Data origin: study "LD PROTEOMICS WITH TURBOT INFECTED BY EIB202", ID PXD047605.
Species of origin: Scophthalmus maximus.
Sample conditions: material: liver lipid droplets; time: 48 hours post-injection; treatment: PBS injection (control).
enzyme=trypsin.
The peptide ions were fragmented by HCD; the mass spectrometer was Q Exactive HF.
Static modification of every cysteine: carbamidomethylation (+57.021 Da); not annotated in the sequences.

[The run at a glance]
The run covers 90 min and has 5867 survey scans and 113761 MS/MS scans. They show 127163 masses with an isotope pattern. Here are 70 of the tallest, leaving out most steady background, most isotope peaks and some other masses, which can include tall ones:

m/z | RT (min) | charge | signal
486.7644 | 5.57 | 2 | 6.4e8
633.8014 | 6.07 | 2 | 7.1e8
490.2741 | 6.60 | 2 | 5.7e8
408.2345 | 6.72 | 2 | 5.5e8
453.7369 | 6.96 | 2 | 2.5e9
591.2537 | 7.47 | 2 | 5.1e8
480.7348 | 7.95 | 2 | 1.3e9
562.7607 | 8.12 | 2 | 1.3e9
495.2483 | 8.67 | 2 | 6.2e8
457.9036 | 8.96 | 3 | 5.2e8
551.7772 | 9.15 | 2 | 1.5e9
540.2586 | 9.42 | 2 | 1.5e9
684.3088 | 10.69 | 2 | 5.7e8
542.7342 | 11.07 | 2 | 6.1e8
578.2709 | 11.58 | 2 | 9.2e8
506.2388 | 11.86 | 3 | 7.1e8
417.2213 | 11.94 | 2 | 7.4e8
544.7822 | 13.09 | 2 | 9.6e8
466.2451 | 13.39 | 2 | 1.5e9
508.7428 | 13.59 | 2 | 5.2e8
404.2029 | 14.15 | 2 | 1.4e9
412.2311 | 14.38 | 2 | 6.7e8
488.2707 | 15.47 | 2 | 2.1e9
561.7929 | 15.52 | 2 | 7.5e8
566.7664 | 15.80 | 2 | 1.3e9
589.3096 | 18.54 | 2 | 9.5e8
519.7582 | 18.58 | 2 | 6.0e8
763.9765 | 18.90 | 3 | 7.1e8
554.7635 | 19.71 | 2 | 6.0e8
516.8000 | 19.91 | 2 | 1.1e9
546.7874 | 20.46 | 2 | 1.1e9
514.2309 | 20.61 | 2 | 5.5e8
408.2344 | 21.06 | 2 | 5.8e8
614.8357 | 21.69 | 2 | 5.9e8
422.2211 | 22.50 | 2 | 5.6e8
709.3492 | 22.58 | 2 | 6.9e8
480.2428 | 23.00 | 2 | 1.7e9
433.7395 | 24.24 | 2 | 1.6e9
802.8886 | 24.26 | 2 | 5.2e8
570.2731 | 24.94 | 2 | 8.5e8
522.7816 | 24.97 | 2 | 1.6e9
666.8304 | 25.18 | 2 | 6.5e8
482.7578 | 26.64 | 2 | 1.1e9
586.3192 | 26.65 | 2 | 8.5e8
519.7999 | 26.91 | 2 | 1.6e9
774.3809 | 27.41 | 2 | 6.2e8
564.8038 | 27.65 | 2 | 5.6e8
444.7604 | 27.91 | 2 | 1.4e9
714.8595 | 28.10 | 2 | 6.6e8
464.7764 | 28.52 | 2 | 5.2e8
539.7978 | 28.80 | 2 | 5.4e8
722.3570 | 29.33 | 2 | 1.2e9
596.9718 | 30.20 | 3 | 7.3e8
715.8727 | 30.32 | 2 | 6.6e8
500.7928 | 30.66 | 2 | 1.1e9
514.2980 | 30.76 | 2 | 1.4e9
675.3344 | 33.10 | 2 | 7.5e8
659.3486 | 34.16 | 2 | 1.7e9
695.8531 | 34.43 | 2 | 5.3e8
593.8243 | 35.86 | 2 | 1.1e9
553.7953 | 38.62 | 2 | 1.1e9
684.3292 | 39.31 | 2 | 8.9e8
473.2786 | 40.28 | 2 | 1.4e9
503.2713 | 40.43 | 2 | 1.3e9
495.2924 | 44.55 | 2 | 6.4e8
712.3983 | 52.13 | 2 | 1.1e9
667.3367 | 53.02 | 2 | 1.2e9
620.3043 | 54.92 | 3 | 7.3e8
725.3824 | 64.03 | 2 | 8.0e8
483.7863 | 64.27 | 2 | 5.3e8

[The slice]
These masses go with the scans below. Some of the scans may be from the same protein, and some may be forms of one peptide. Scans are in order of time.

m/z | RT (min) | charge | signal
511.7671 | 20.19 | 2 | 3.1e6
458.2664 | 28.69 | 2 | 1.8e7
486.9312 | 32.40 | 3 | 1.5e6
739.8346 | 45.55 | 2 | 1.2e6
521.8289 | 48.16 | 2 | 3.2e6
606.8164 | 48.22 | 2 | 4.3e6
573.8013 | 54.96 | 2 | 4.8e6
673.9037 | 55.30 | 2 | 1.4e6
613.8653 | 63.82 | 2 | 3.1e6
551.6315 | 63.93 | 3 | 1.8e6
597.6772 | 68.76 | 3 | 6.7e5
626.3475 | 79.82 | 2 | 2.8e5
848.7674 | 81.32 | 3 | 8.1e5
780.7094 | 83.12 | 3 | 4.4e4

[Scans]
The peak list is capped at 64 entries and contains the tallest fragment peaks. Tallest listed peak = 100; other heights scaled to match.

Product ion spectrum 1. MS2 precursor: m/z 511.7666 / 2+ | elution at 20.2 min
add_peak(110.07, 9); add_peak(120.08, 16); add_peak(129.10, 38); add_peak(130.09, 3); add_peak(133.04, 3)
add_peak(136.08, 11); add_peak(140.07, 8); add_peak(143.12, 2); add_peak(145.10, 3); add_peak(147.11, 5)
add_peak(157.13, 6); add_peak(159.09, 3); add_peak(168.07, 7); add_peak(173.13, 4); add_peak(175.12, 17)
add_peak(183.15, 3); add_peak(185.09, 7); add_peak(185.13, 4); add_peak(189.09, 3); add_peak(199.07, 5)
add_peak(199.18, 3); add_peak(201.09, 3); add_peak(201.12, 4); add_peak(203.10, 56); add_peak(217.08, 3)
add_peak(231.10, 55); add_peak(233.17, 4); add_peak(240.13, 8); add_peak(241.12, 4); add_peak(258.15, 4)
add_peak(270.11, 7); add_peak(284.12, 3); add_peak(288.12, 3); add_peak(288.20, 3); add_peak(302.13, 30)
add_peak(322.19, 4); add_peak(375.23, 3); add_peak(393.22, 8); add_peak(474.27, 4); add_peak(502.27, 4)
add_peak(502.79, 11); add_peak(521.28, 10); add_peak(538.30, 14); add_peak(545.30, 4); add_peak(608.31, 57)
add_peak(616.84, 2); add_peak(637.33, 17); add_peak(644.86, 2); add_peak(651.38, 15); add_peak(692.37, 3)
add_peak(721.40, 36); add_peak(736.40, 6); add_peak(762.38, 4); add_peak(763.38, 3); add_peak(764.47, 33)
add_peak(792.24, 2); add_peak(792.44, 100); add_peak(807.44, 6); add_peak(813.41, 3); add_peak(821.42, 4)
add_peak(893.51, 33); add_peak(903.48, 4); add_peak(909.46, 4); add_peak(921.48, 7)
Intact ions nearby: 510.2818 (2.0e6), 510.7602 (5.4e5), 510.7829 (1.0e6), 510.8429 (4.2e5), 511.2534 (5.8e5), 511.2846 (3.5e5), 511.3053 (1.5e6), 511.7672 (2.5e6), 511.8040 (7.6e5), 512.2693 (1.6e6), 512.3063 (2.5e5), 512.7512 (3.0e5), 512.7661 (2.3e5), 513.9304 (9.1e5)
Possible sequences:
- TEALSQAFR (near certain)
Protein: RuvB-like 2 (F2P81_008548, A0A6A4T4A7)
Ions assigned: 120.08 is imm. F; 157.13 is int AL-CO; 173.13 is int LS-CO; 175.12 is y1; 185.13 is int AL; 201.09 is int EA; 201.12 is int LS; 203.10 is a2; 231.10 is b2; 284.12 is b3-H2O; 302.13 is b3; 322.19 is y2; 393.22 is y3; 521.28 is y4; 608.31 is y5; 721.40 is y6; 792.44 is y7; 921.48 is y8
Likely interfering peptide: KELLYSIR (2+), giving 258.15 is b2; 288.20 is y2; 375.23 is y3; 538.30 is y4; 651.38 is y5; 764.47 is y6; 893.51 is y7

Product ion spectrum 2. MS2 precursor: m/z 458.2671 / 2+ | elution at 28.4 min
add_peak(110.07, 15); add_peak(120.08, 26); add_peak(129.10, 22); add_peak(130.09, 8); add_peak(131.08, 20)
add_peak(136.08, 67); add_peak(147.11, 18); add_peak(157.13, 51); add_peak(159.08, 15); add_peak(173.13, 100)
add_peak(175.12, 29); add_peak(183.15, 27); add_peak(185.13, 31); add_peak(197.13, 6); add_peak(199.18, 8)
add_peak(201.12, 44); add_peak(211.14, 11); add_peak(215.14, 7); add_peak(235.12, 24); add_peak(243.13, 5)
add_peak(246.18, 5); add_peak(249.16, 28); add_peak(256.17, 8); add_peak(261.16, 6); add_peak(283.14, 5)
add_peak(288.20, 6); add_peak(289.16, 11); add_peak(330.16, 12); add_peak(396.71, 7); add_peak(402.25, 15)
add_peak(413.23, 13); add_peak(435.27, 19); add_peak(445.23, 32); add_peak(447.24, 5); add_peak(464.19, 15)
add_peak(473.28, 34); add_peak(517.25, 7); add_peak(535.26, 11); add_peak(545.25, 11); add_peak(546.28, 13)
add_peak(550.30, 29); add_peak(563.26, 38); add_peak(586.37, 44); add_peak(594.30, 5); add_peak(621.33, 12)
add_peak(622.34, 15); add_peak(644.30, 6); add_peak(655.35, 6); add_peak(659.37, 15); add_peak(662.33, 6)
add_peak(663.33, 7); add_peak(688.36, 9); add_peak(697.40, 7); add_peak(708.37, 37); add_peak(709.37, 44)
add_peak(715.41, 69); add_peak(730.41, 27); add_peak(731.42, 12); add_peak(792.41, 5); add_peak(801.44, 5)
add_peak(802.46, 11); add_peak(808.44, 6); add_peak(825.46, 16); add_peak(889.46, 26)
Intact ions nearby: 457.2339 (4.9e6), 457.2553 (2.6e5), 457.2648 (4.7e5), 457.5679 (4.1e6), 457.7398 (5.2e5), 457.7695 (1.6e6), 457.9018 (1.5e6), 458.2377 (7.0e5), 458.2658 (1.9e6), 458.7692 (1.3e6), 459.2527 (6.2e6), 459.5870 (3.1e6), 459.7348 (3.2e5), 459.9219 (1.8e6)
Possible sequences:
- SLELAINR (near certain)
Protein: Gamma-tubulin complex component 5 (SMAX5B_007940, A0A2U9C474)
Ions assigned: 173.13 is a2; 175.12 is y1; 201.12 is b2; 289.16 is y2; 330.16 is b3; 402.25 is y3; 473.28 is y4; 586.37 is y5; 697.40 is y6-H2O; 715.41 is y6

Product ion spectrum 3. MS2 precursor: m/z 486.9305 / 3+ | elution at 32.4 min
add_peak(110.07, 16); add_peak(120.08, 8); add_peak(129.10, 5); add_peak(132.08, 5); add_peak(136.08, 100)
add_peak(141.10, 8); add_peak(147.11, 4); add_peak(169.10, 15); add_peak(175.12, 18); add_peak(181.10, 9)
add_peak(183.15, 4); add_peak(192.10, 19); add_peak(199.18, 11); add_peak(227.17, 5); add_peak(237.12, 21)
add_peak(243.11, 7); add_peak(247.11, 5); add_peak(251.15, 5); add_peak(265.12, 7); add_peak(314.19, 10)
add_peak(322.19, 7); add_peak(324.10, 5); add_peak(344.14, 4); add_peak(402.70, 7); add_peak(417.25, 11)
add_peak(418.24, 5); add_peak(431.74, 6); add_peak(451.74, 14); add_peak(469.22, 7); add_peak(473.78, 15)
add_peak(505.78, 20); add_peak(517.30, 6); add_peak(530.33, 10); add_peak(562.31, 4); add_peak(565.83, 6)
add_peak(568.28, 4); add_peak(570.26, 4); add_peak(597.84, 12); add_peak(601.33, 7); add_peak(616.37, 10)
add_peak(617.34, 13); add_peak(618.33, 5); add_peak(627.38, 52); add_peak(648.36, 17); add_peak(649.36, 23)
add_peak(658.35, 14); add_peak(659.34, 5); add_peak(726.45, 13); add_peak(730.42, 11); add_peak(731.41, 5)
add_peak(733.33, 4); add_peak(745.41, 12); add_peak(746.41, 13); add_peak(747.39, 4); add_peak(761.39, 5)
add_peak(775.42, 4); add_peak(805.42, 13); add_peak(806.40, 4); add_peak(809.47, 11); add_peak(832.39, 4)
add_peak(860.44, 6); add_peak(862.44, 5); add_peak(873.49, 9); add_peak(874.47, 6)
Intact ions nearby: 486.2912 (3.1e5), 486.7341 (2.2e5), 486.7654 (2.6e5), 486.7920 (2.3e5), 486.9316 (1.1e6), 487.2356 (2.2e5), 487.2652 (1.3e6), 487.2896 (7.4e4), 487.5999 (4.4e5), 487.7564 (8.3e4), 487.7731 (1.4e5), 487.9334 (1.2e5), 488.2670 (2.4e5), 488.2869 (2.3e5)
Possible sequences:
- YTALHM(+15.99)VPLIER (near certain)
Protein: Gamma-tubulin complex component 5 (SMAX5B_007940, A0A2U9C474)
Ions assigned: 110.07 is imm. H; 136.08 is imm. Y; 175.12 is y1; 199.18 is int LI-CO; 227.17 is int LI; 237.12 is a2; 247.11 is b2-H2O; 251.15 is int LH; 265.12 is b2; 314.19 is y5(2+); 322.19 is int ALH; 417.25 is y3; 469.22 is int ALHM(+15.99); 473.78 is y8-CH4SO(2+); 505.78 is y8(2+); 530.33 is y4; 562.31 is y9(2+); 568.28 is b5-H2O; 597.84 is y10(2+); 627.38 is y5; 648.36 is y11(2+); 726.45 is y6; 733.33 is b6; 832.39 is b7; 873.49 is y7

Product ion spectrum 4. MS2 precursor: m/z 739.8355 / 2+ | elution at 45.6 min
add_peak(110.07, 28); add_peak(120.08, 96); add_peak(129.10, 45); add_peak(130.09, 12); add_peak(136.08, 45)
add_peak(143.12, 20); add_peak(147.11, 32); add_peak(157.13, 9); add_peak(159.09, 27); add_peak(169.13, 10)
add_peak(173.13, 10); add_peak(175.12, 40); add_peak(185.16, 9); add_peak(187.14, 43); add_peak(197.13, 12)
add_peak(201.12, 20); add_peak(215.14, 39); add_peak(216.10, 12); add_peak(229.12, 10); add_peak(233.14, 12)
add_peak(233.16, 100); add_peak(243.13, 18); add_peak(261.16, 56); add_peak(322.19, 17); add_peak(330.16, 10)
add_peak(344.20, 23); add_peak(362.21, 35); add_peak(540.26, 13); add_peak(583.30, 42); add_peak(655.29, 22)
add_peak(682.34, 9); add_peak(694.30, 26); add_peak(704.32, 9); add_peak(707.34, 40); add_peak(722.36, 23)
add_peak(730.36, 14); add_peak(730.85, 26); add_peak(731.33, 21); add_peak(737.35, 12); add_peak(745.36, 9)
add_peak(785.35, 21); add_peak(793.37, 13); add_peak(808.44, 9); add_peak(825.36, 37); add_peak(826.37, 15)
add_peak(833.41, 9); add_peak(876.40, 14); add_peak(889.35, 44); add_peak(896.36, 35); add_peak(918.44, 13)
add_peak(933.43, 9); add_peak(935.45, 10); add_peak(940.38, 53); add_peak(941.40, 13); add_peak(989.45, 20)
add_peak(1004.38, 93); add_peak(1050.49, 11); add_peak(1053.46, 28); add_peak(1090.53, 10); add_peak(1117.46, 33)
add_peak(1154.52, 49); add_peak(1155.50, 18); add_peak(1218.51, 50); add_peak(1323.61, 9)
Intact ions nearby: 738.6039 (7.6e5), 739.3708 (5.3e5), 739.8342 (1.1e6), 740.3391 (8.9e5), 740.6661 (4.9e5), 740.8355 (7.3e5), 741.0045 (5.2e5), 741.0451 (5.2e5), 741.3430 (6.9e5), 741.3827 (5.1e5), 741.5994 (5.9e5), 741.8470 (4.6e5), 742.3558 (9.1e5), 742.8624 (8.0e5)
Possible sequences:
- FLTLDSM(+15.99)DAM(+15.99)FR (near certain)
Protein: Gamma-tubulin complex component 5 (SMAX5B_007940, A0A2U9C474)
Ions assigned: 120.08 is imm. F; 175.12 is y1; 233.16 is a2; 261.16 is b2; 322.19 is y2; 330.16 is int TLD; 344.20 is b3-H2O; 362.21 is b3; 540.26 is y4; 655.29 is y5; 731.33 is prec-NH3(2+); 825.36 is y7-CH4SO; 889.35 is y7; 940.38 is y8-CH4SO; 1004.38 is y8; 1053.46 is y9-CH4SO; 1117.46 is y9; 1154.52 is y10-CH4SO; 1218.51 is y10

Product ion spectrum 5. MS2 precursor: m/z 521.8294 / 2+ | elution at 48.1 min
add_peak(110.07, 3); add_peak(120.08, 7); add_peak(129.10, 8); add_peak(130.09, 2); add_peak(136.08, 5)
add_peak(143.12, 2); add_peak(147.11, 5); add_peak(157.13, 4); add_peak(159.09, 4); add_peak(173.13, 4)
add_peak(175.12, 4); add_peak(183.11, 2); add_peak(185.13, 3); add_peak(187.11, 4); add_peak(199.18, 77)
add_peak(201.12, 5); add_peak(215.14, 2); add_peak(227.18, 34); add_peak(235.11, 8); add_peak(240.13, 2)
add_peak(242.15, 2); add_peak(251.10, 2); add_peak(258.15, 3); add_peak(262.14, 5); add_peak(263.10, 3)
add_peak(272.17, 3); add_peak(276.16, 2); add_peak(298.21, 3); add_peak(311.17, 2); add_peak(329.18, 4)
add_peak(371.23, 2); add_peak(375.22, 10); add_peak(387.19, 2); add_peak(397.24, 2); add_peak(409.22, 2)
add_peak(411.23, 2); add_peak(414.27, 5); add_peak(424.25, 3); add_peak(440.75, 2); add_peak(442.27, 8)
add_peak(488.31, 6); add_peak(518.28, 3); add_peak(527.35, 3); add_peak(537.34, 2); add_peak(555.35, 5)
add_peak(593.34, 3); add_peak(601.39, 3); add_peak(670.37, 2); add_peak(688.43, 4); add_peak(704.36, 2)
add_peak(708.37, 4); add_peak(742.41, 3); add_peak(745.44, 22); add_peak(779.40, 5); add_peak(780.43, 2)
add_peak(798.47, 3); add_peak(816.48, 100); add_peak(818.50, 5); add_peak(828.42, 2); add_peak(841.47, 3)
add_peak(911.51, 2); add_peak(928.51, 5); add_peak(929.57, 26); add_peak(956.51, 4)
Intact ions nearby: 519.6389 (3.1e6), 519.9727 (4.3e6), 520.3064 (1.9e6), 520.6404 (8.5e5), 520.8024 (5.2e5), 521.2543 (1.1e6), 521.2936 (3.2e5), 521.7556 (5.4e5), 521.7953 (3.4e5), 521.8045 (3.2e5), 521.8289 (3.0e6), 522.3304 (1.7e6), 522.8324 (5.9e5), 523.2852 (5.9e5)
Possible sequences:
- ILAGSLLLDK (near certain)
Protein: Gamma-tubulin complex component 5 (SMAX5B_007940, A0A2U9C474)
Ions assigned: 129.10 is y1-H2O; 130.09 is y1-NH3; 147.11 is y1; 157.13 is int LA-CO; 173.13 is int SL-CO; 183.11 is int SL-H2O; 185.13 is int LA; 199.18 is a2; 201.12 is int SL; 227.18 is b2; 240.13 is int GSL-H2O; 242.15 is int LAG; 258.15 is int GSL; 262.14 is y2; 298.21 is b3; 329.18 is int LAGS; 371.23 is int GSLL; 375.22 is y3; 414.27 is a5; 424.25 is b5-H2O; 442.27 is b5; 488.31 is y4; 527.35 is a6; 537.34 is b6-H2O; 555.35 is b6; 601.39 is y5; 688.43 is y6; 745.44 is y7; 798.47 is y8-H2O; 816.48 is y8; 929.57 is y9
Likely interfering peptide: DFADAISFR (2+), giving 175.12 is y1; 263.10 is b2; 409.22 is y3; 593.34 is y5; 708.37 is y6; 779.40 is y7

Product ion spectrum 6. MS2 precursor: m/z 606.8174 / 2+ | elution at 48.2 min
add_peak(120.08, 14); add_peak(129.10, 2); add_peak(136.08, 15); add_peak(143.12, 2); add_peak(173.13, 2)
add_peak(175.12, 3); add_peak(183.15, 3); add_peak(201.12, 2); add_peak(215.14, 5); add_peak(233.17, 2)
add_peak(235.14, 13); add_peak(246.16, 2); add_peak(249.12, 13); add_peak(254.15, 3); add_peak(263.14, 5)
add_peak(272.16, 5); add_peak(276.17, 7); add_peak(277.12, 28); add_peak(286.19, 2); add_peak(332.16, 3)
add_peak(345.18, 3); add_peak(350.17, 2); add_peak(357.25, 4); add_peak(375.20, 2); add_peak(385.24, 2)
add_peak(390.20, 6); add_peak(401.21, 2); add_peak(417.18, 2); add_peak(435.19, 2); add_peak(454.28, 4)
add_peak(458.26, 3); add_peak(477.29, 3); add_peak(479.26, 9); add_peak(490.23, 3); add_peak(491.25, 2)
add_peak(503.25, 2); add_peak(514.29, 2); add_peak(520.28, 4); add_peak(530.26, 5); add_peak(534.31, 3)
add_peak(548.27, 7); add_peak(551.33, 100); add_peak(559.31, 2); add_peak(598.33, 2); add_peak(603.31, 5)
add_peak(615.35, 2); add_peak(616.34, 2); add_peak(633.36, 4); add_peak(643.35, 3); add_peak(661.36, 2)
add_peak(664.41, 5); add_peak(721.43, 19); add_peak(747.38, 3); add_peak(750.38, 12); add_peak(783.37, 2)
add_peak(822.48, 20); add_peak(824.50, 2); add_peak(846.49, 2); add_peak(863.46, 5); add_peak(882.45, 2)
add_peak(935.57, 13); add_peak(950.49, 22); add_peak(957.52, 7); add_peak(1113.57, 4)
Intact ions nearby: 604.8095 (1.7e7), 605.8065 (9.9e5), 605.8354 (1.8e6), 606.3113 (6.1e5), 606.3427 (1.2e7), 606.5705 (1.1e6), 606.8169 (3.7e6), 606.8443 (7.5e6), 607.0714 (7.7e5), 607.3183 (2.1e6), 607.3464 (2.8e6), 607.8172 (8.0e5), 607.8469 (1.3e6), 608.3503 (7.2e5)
Possible sequences:
- VYSLFLDEAR (near certain)
Protein: RuvB-like 2 (F2P81_008548, A0A6A4T4A7)
Ions assigned: 120.08 is imm. F; 136.08 is imm. Y; 175.12 is y1; 235.14 is a2; 246.16 is y2; 263.14 is b2; 332.16 is b3-H2O; 350.17 is b3; 375.20 is y3; 490.23 is y4; 548.27 is y9-H2O(2+); 603.31 is y5; 750.38 is y6; 863.46 is y7; 950.49 is y8; 1113.57 is y9

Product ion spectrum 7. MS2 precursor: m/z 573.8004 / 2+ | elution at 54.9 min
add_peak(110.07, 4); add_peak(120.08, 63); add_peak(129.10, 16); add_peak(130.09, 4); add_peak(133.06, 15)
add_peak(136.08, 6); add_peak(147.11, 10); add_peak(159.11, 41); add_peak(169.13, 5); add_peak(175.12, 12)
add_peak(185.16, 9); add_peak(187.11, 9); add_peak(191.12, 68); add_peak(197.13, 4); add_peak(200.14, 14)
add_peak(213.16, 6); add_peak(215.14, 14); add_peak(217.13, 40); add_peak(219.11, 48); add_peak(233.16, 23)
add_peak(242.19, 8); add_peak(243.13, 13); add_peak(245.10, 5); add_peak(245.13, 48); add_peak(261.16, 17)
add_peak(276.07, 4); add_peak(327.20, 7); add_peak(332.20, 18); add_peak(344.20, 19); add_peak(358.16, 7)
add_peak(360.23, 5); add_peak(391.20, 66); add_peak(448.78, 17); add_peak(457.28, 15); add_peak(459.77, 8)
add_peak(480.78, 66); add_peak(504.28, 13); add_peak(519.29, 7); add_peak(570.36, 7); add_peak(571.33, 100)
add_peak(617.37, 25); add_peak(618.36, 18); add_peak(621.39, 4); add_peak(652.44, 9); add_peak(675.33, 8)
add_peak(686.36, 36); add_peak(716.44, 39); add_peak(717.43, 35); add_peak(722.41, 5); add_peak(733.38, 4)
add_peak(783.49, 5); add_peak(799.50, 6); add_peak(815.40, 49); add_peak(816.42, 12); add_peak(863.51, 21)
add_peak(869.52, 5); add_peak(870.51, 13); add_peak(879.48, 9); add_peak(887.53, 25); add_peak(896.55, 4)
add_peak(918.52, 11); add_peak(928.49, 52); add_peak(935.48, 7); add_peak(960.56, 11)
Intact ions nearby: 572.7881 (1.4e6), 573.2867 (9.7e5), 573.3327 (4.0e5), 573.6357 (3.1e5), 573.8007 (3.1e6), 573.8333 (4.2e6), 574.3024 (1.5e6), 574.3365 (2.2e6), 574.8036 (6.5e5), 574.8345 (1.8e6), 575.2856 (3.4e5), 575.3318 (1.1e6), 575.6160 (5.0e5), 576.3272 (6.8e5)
Possible sequences:
- AFLEDPIWR (near certain)
Protein: Gamma-tubulin complex component 5 (SMAX5B_007940, A0A2U9C474)
Ions assigned: 120.08 is imm. F; 175.12 is y1; 191.12 is a2; 219.11 is b2; 332.20 is b3; 358.16 is int LED; 571.33 is y4; 686.36 is y5; 815.40 is y6; 928.49 is y7
Likely interfering peptide: SVPFVIIPM(+15.99)K (2+), giving 147.11 is y1; 187.11 is b2; 391.20 is y3; 504.28 is y4; 617.37 is y5; 716.44 is y6; 863.51 is y7; 960.56 is y8

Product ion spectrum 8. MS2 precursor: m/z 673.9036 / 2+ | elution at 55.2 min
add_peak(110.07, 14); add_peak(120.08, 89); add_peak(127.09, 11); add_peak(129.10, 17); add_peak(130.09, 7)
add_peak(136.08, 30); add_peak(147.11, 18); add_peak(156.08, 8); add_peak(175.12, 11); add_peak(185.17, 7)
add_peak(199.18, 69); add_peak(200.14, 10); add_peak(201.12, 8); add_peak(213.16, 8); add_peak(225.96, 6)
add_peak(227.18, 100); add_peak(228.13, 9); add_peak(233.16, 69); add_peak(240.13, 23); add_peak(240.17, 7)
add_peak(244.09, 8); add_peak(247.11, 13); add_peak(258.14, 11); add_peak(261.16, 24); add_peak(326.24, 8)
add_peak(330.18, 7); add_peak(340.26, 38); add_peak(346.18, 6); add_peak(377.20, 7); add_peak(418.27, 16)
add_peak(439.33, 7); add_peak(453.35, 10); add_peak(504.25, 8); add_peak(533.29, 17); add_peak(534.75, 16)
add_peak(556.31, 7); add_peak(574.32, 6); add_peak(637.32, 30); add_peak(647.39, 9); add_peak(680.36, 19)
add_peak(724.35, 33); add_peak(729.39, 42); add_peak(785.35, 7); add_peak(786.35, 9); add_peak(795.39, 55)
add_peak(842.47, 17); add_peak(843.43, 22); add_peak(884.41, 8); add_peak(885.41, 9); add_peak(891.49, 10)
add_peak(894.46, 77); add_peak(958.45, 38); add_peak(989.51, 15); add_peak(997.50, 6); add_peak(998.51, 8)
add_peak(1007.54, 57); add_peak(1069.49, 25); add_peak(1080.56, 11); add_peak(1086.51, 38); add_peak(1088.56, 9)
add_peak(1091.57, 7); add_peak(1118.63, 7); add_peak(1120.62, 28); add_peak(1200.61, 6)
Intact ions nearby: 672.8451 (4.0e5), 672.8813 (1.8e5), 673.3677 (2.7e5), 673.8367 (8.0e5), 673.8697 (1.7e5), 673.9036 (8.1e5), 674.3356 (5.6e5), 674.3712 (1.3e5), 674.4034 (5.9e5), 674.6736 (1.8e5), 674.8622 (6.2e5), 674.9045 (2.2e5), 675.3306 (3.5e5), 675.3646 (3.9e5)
Possible sequences:
- LLIIVASPYTEK (near certain)
Protein: RuvB-like 2 (F2P81_008548, A0A6A4T4A7)
Ions assigned: 129.10 is y1-H2O; 130.09 is y1-NH3; 136.08 is imm. Y; 147.11 is y1; 185.17 is int IV-CO; 199.18 is a2; 213.16 is int IV; 227.18 is b2; 258.14 is y2-H2O; 326.24 is int IIV; 340.26 is b3; 377.20 is y3; 439.33 is int LIIV; 453.35 is b4; 637.32 is y5; 724.35 is y6; 795.39 is y7; 894.46 is y8; 1007.54 is y9; 1120.62 is y10
Likely interfering peptide: FLQDYFDGTLK (2+), giving 261.16 is b2; 418.27 is y4; 680.36 is y6; 843.43 is y7; 958.45 is y8; 1086.51 is y9

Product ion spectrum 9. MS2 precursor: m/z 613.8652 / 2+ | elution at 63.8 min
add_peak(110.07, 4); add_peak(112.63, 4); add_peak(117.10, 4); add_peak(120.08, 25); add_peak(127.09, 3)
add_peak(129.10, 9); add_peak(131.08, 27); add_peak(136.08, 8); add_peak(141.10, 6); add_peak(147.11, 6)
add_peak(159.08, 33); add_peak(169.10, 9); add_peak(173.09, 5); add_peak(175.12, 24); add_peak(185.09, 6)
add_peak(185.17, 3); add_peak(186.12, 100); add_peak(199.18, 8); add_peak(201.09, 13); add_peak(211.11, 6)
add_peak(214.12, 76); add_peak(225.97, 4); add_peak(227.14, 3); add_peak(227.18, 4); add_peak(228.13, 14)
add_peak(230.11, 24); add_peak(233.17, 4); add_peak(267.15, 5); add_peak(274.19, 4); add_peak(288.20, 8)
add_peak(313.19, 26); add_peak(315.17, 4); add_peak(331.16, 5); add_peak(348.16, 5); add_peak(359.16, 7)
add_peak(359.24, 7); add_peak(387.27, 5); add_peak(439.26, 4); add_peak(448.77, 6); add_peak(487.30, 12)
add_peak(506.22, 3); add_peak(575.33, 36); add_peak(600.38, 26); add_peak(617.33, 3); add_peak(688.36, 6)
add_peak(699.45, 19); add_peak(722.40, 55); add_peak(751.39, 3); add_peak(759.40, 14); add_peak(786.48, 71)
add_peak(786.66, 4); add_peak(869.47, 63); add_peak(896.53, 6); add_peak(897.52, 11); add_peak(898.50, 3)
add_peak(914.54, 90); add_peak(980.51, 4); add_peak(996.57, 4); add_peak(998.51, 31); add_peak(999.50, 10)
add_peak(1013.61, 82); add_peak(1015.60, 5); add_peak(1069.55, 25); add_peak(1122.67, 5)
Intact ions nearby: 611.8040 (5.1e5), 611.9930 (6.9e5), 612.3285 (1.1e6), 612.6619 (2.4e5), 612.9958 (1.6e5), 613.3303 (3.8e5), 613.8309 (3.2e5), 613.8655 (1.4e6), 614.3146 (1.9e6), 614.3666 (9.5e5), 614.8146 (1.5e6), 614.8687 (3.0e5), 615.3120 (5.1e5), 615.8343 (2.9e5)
Possible sequences:
- NVVQSVLQAIR (near certain)
Protein: Gamma-tubulin complex component 5 (SMAX5B_007940, A0A2U9C474)
Ions assigned: 175.12 is y1; 186.12 is a2; 214.12 is b2; 228.13 is int VQ; 288.20 is y2; 313.19 is b3; 315.17 is int VQS; 359.24 is y3; 448.77 is y8-H2O(2+); 487.30 is y4; 600.38 is y5; 699.45 is y6; 786.48 is y7; 896.53 is y8-H2O; 897.52 is y8-NH3; 914.54 is y8; 1013.61 is y9

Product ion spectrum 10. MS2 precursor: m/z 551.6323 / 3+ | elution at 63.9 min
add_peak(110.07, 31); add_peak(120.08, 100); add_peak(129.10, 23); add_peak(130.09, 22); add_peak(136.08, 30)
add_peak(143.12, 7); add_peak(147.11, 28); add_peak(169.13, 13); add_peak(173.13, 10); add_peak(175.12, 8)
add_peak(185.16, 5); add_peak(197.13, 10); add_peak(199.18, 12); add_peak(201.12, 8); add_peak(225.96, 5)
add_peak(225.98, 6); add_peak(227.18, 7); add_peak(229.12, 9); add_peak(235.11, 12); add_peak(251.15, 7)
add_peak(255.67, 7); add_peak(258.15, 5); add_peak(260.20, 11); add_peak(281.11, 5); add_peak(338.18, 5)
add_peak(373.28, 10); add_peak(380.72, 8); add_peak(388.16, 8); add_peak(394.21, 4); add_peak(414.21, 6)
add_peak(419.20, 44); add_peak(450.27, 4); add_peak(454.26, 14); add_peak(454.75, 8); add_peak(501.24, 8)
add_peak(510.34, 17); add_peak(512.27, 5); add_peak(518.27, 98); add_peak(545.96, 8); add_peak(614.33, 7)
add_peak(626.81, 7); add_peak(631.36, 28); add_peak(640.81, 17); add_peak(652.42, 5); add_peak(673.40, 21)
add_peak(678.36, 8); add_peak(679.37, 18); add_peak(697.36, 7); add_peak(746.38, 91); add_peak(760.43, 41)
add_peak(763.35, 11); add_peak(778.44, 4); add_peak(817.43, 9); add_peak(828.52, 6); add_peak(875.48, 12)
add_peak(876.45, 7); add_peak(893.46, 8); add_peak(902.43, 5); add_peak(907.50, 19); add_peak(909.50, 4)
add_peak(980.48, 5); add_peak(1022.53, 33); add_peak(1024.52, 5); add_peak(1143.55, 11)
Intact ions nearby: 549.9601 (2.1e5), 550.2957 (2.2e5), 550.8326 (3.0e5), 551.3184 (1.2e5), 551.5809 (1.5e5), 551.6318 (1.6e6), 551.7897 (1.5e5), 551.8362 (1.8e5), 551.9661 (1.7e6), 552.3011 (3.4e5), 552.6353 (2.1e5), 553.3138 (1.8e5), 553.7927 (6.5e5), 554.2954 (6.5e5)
Possible sequences:
- RFDVLDFSYHLLK (near certain)
Protein: Gamma-tubulin complex component 5 (SMAX5B_007940, A0A2U9C474)
Ions assigned: 110.07 is imm. H; 120.08 is imm. F; 129.10 is y1-H2O; 130.09 is y1-NH3; 136.08 is imm. Y; 147.11 is y1; 199.18 is int LL-CO; 201.12 is int LD-CO; 227.18 is int LL; 229.12 is int LD; 235.11 is int FS; 251.15 is int HL; 255.67 is y4(2+); 260.20 is y2; 373.28 is y3; 380.72 is y6(2+); 388.16 is int SYH; 414.21 is int YHL; 419.20 is b3; 454.26 is y7(2+); 501.24 is b4-NH3; 510.34 is y4; 518.27 is b4; 614.33 is b5-NH3; 631.36 is b5; 640.81 is b10(2+); 673.40 is y5; 746.38 is b6; 760.43 is y6; 893.46 is b7; 907.50 is y7; 980.48 is b8; 1022.53 is y8; 1143.55 is b9

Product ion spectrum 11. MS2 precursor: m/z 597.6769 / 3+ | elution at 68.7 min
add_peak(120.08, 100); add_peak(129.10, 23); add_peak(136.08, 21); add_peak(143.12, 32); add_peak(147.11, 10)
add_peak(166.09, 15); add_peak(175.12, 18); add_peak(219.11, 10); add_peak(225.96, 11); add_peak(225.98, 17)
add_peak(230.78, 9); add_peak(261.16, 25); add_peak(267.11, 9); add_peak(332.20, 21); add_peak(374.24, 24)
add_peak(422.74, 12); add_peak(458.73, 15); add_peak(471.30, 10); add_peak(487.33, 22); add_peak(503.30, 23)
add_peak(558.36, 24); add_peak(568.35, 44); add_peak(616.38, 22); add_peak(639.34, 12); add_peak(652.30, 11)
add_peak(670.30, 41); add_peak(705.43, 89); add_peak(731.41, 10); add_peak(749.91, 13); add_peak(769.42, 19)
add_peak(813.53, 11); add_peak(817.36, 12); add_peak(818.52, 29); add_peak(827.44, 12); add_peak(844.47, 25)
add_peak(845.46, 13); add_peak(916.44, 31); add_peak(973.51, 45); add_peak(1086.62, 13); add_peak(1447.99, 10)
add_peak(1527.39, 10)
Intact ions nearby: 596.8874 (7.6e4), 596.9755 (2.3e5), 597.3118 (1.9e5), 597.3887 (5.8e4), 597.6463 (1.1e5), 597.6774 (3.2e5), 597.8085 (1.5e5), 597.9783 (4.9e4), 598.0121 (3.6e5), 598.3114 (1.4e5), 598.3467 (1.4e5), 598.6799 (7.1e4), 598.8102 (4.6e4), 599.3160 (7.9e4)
Possible sequences:
- KFQVLNNEIFAILNK (near certain)
Protein: Gamma-tubulin complex component 5 (SMAX5B_007940, A0A2U9C474)
Ions assigned: 120.08 is imm. F; 129.10 is y1-H2O; 147.11 is y1; 219.11 is int FA; 261.16 is y2; 332.20 is int IFA; 374.24 is y3; 422.74 is b7(2+); 487.33 is y4; 503.30 is b4; 558.36 is y5; 616.38 is b5; 705.43 is y6; 749.91 is y13-NH3(2+); 818.52 is y7; 827.44 is b7-NH3; 844.47 is b7; 973.51 is b8

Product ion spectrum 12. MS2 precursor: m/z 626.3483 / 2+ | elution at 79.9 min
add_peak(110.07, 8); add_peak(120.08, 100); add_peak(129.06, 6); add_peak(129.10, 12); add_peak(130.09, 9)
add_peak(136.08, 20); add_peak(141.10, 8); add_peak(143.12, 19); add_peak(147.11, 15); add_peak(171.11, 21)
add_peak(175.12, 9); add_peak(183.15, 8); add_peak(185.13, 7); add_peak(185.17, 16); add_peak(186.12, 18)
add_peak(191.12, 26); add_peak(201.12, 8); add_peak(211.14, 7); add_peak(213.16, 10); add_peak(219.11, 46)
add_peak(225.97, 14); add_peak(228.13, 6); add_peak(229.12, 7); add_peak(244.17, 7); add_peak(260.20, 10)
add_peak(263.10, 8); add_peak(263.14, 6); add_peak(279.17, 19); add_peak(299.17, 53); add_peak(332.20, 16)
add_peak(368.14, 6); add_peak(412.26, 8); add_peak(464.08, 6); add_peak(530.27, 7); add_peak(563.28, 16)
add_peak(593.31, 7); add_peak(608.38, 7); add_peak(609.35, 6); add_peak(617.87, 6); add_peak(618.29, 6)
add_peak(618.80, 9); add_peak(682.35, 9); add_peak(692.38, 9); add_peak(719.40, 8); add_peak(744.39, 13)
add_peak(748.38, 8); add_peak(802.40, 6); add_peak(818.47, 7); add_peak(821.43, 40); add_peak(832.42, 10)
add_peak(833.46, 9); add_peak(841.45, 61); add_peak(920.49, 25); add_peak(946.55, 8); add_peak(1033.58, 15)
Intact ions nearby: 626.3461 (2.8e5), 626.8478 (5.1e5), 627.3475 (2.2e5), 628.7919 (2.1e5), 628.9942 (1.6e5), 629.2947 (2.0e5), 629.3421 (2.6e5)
Possible sequences:
- FALVEVMAMIK (near certain)
Protein: Gamma-tubulin complex component 5 (SMAX5B_007940, A0A2U9C474)
Ions assigned: 120.08 is imm. F; 129.10 is y1-H2O; 130.09 is y1-NH3; 147.11 is y1; 191.12 is a2; 219.11 is b2; 260.20 is y2; 332.20 is b3; 593.31 is y5; 692.38 is y6; 821.43 is y7; 920.49 is y8; 1033.58 is y9

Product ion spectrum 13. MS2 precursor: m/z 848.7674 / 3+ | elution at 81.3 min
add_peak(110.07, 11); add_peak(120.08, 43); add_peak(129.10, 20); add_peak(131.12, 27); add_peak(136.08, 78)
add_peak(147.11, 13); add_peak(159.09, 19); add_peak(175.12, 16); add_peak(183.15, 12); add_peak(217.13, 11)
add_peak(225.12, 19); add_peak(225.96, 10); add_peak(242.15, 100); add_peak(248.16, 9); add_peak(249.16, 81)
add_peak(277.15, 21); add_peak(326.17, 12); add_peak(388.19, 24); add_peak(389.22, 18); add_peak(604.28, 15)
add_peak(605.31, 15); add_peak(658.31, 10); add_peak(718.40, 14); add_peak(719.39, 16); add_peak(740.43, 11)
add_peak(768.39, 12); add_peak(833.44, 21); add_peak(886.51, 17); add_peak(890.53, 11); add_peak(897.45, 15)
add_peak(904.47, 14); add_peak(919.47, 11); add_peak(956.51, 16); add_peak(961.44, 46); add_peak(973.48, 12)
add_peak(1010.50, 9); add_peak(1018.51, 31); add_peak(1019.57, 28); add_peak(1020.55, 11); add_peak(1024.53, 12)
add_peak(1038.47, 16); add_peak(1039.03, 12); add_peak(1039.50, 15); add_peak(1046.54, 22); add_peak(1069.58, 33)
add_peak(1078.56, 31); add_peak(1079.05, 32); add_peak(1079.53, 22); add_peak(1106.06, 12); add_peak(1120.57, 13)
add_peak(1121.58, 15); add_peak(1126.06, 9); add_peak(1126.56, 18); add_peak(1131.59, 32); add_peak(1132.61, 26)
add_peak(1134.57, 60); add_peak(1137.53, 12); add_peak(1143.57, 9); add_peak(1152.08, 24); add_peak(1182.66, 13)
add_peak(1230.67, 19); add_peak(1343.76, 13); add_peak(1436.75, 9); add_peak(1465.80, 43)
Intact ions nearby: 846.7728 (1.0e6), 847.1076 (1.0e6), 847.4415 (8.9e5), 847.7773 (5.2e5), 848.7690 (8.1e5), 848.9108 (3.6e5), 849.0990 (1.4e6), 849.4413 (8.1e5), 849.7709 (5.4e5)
Possible sequences:
- IQFPIDM(+15.99)SMPWILTDHILETK (long shot)
- IQFPIDMSM(+15.99)PWILTDHILETK (long shot)
The doubt is over which residue is modified.
Protein: Gamma-tubulin complex component 5 (SMAX5B_007940, A0A2U9C474), if the peptide is right
Ions assigned (best match): 110.07 is imm. H; 120.08 is imm. F; 129.10 is y1-H2O; 147.11 is y1; 159.09 is imm. W; 225.12 is b2-NH3; 242.15 is b2; 248.16 is y2; 326.17 is int PID; 389.22 is b3; 740.43 is y6; 768.39 is y19(3+); 833.44 is y14-H2O(2+); 956.51 is y8; 973.48 is y16(2+); 1046.54 is y18-CH4SO(2+); 1069.58 is y9; 1078.56 is y18(2+); 1143.57 is y19-NH3(2+); 1152.08 is y19(2+); 1182.66 is y10; 1465.80 is y12

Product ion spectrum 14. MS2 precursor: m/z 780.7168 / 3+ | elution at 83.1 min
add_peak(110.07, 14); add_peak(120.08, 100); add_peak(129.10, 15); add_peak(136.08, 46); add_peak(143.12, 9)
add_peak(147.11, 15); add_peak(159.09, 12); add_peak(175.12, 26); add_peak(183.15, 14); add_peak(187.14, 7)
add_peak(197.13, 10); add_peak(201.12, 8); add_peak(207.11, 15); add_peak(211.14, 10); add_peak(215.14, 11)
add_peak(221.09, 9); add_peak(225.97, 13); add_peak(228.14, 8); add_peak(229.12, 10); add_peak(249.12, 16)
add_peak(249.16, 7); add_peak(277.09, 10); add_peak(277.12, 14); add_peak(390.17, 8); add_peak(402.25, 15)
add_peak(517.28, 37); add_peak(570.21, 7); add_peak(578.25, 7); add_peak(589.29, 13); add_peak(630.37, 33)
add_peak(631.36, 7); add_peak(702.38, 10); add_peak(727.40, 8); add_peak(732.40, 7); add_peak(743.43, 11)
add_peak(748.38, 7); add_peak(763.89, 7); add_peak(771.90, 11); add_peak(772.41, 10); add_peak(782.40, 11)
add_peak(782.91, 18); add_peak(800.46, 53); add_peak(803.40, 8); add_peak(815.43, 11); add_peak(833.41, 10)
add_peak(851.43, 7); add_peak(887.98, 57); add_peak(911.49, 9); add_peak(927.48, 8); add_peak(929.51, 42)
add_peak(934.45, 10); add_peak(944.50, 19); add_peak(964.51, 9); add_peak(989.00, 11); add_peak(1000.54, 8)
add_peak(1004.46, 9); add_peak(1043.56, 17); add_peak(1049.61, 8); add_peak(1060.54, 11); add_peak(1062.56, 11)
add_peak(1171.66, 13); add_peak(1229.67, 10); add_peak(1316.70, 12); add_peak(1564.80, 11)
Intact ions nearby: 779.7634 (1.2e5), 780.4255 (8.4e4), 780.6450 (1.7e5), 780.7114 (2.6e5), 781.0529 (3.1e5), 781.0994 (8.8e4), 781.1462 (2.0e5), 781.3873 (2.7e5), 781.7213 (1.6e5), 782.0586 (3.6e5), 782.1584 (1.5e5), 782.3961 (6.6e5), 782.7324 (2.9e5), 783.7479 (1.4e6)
Possible sequences:
- FESEDLTSIM(+15.99)ELEGLLDINR (very likely)
Protein: Gamma-tubulin complex component 5 (SMAX5B_007940, A0A2U9C474)
Ions assigned: 120.08 is imm. F; 175.12 is y1; 249.12 is a2; 277.12 is b2; 390.17 is int IM(+15.99)E; 402.25 is y3; 517.28 is y4; 630.37 is y5; 743.43 is y6; 800.46 is y7; 911.49 is y8-H2O; 929.51 is y8; 989.00 is y17(2+); 1004.46 is b9-H2O

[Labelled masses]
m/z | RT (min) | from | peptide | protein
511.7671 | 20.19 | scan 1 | TEALSQAFR | RuvB-like 2 (A0A6A4T4A7)
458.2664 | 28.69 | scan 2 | SLELAINR | Gamma-tubulin complex component 5 (A0A2U9C474)
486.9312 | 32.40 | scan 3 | YTALHM(+15.99)VPLIER | Gamma-tubulin complex component 5 (A0A2U9C474)
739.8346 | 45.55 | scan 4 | FLTLDSM(+15.99)DAM(+15.99)FR | Gamma-tubulin complex component 5 (A0A2U9C474)
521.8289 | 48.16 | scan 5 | ILAGSLLLDK | Gamma-tubulin complex component 5 (A0A2U9C474)
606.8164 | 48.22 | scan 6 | VYSLFLDEAR | RuvB-like 2 (A0A6A4T4A7)
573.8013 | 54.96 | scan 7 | AFLEDPIWR | Gamma-tubulin complex component 5 (A0A2U9C474)
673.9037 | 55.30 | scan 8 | LLIIVASPYTEK | RuvB-like 2 (A0A6A4T4A7)
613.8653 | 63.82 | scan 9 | NVVQSVLQAIR | Gamma-tubulin complex component 5 (A0A2U9C474)
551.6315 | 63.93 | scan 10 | RFDVLDFSYHLLK | Gamma-tubulin complex component 5 (A0A2U9C474)
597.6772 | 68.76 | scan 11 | KFQVLNNEIFAILNK | Gamma-tubulin complex component 5 (A0A2U9C474)
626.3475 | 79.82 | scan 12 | FALVEVMAMIK | Gamma-tubulin complex component 5 (A0A2U9C474)
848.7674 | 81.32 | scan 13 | IQFPIDM(+15.99)SMPWILTDHILETK (only a guess) | Gamma-tubulin complex component 5 (A0A2U9C474), if the peptide is right
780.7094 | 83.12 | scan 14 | FESEDLTSIM(+15.99)ELEGLLDINR | Gamma-tubulin complex component 5 (A0A2U9C474)

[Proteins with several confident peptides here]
- Scans 1, 6 and 8: 3 peptides of RuvB-like 2 (F2P81_008548, A0A6A4T4A7). These scans cover residues 132-140, 370-381 and 445-454 of its 1019 residues.
- Scans 2, 3, 4, 5, 7, 9, 10, 11, 12 and 14: 10 peptides of Gamma-tubulin complex component 5 (SMAX5B_007940, A0A2U9C474). These scans cover residues 1490-1500, 1546-1556, 1757-1766, 1820-1847, 1856-1867, 2095-2106, 2143-2151, 2214-2226 and 2251-2265 of its 2294 residues. Scan 13 may belong here too.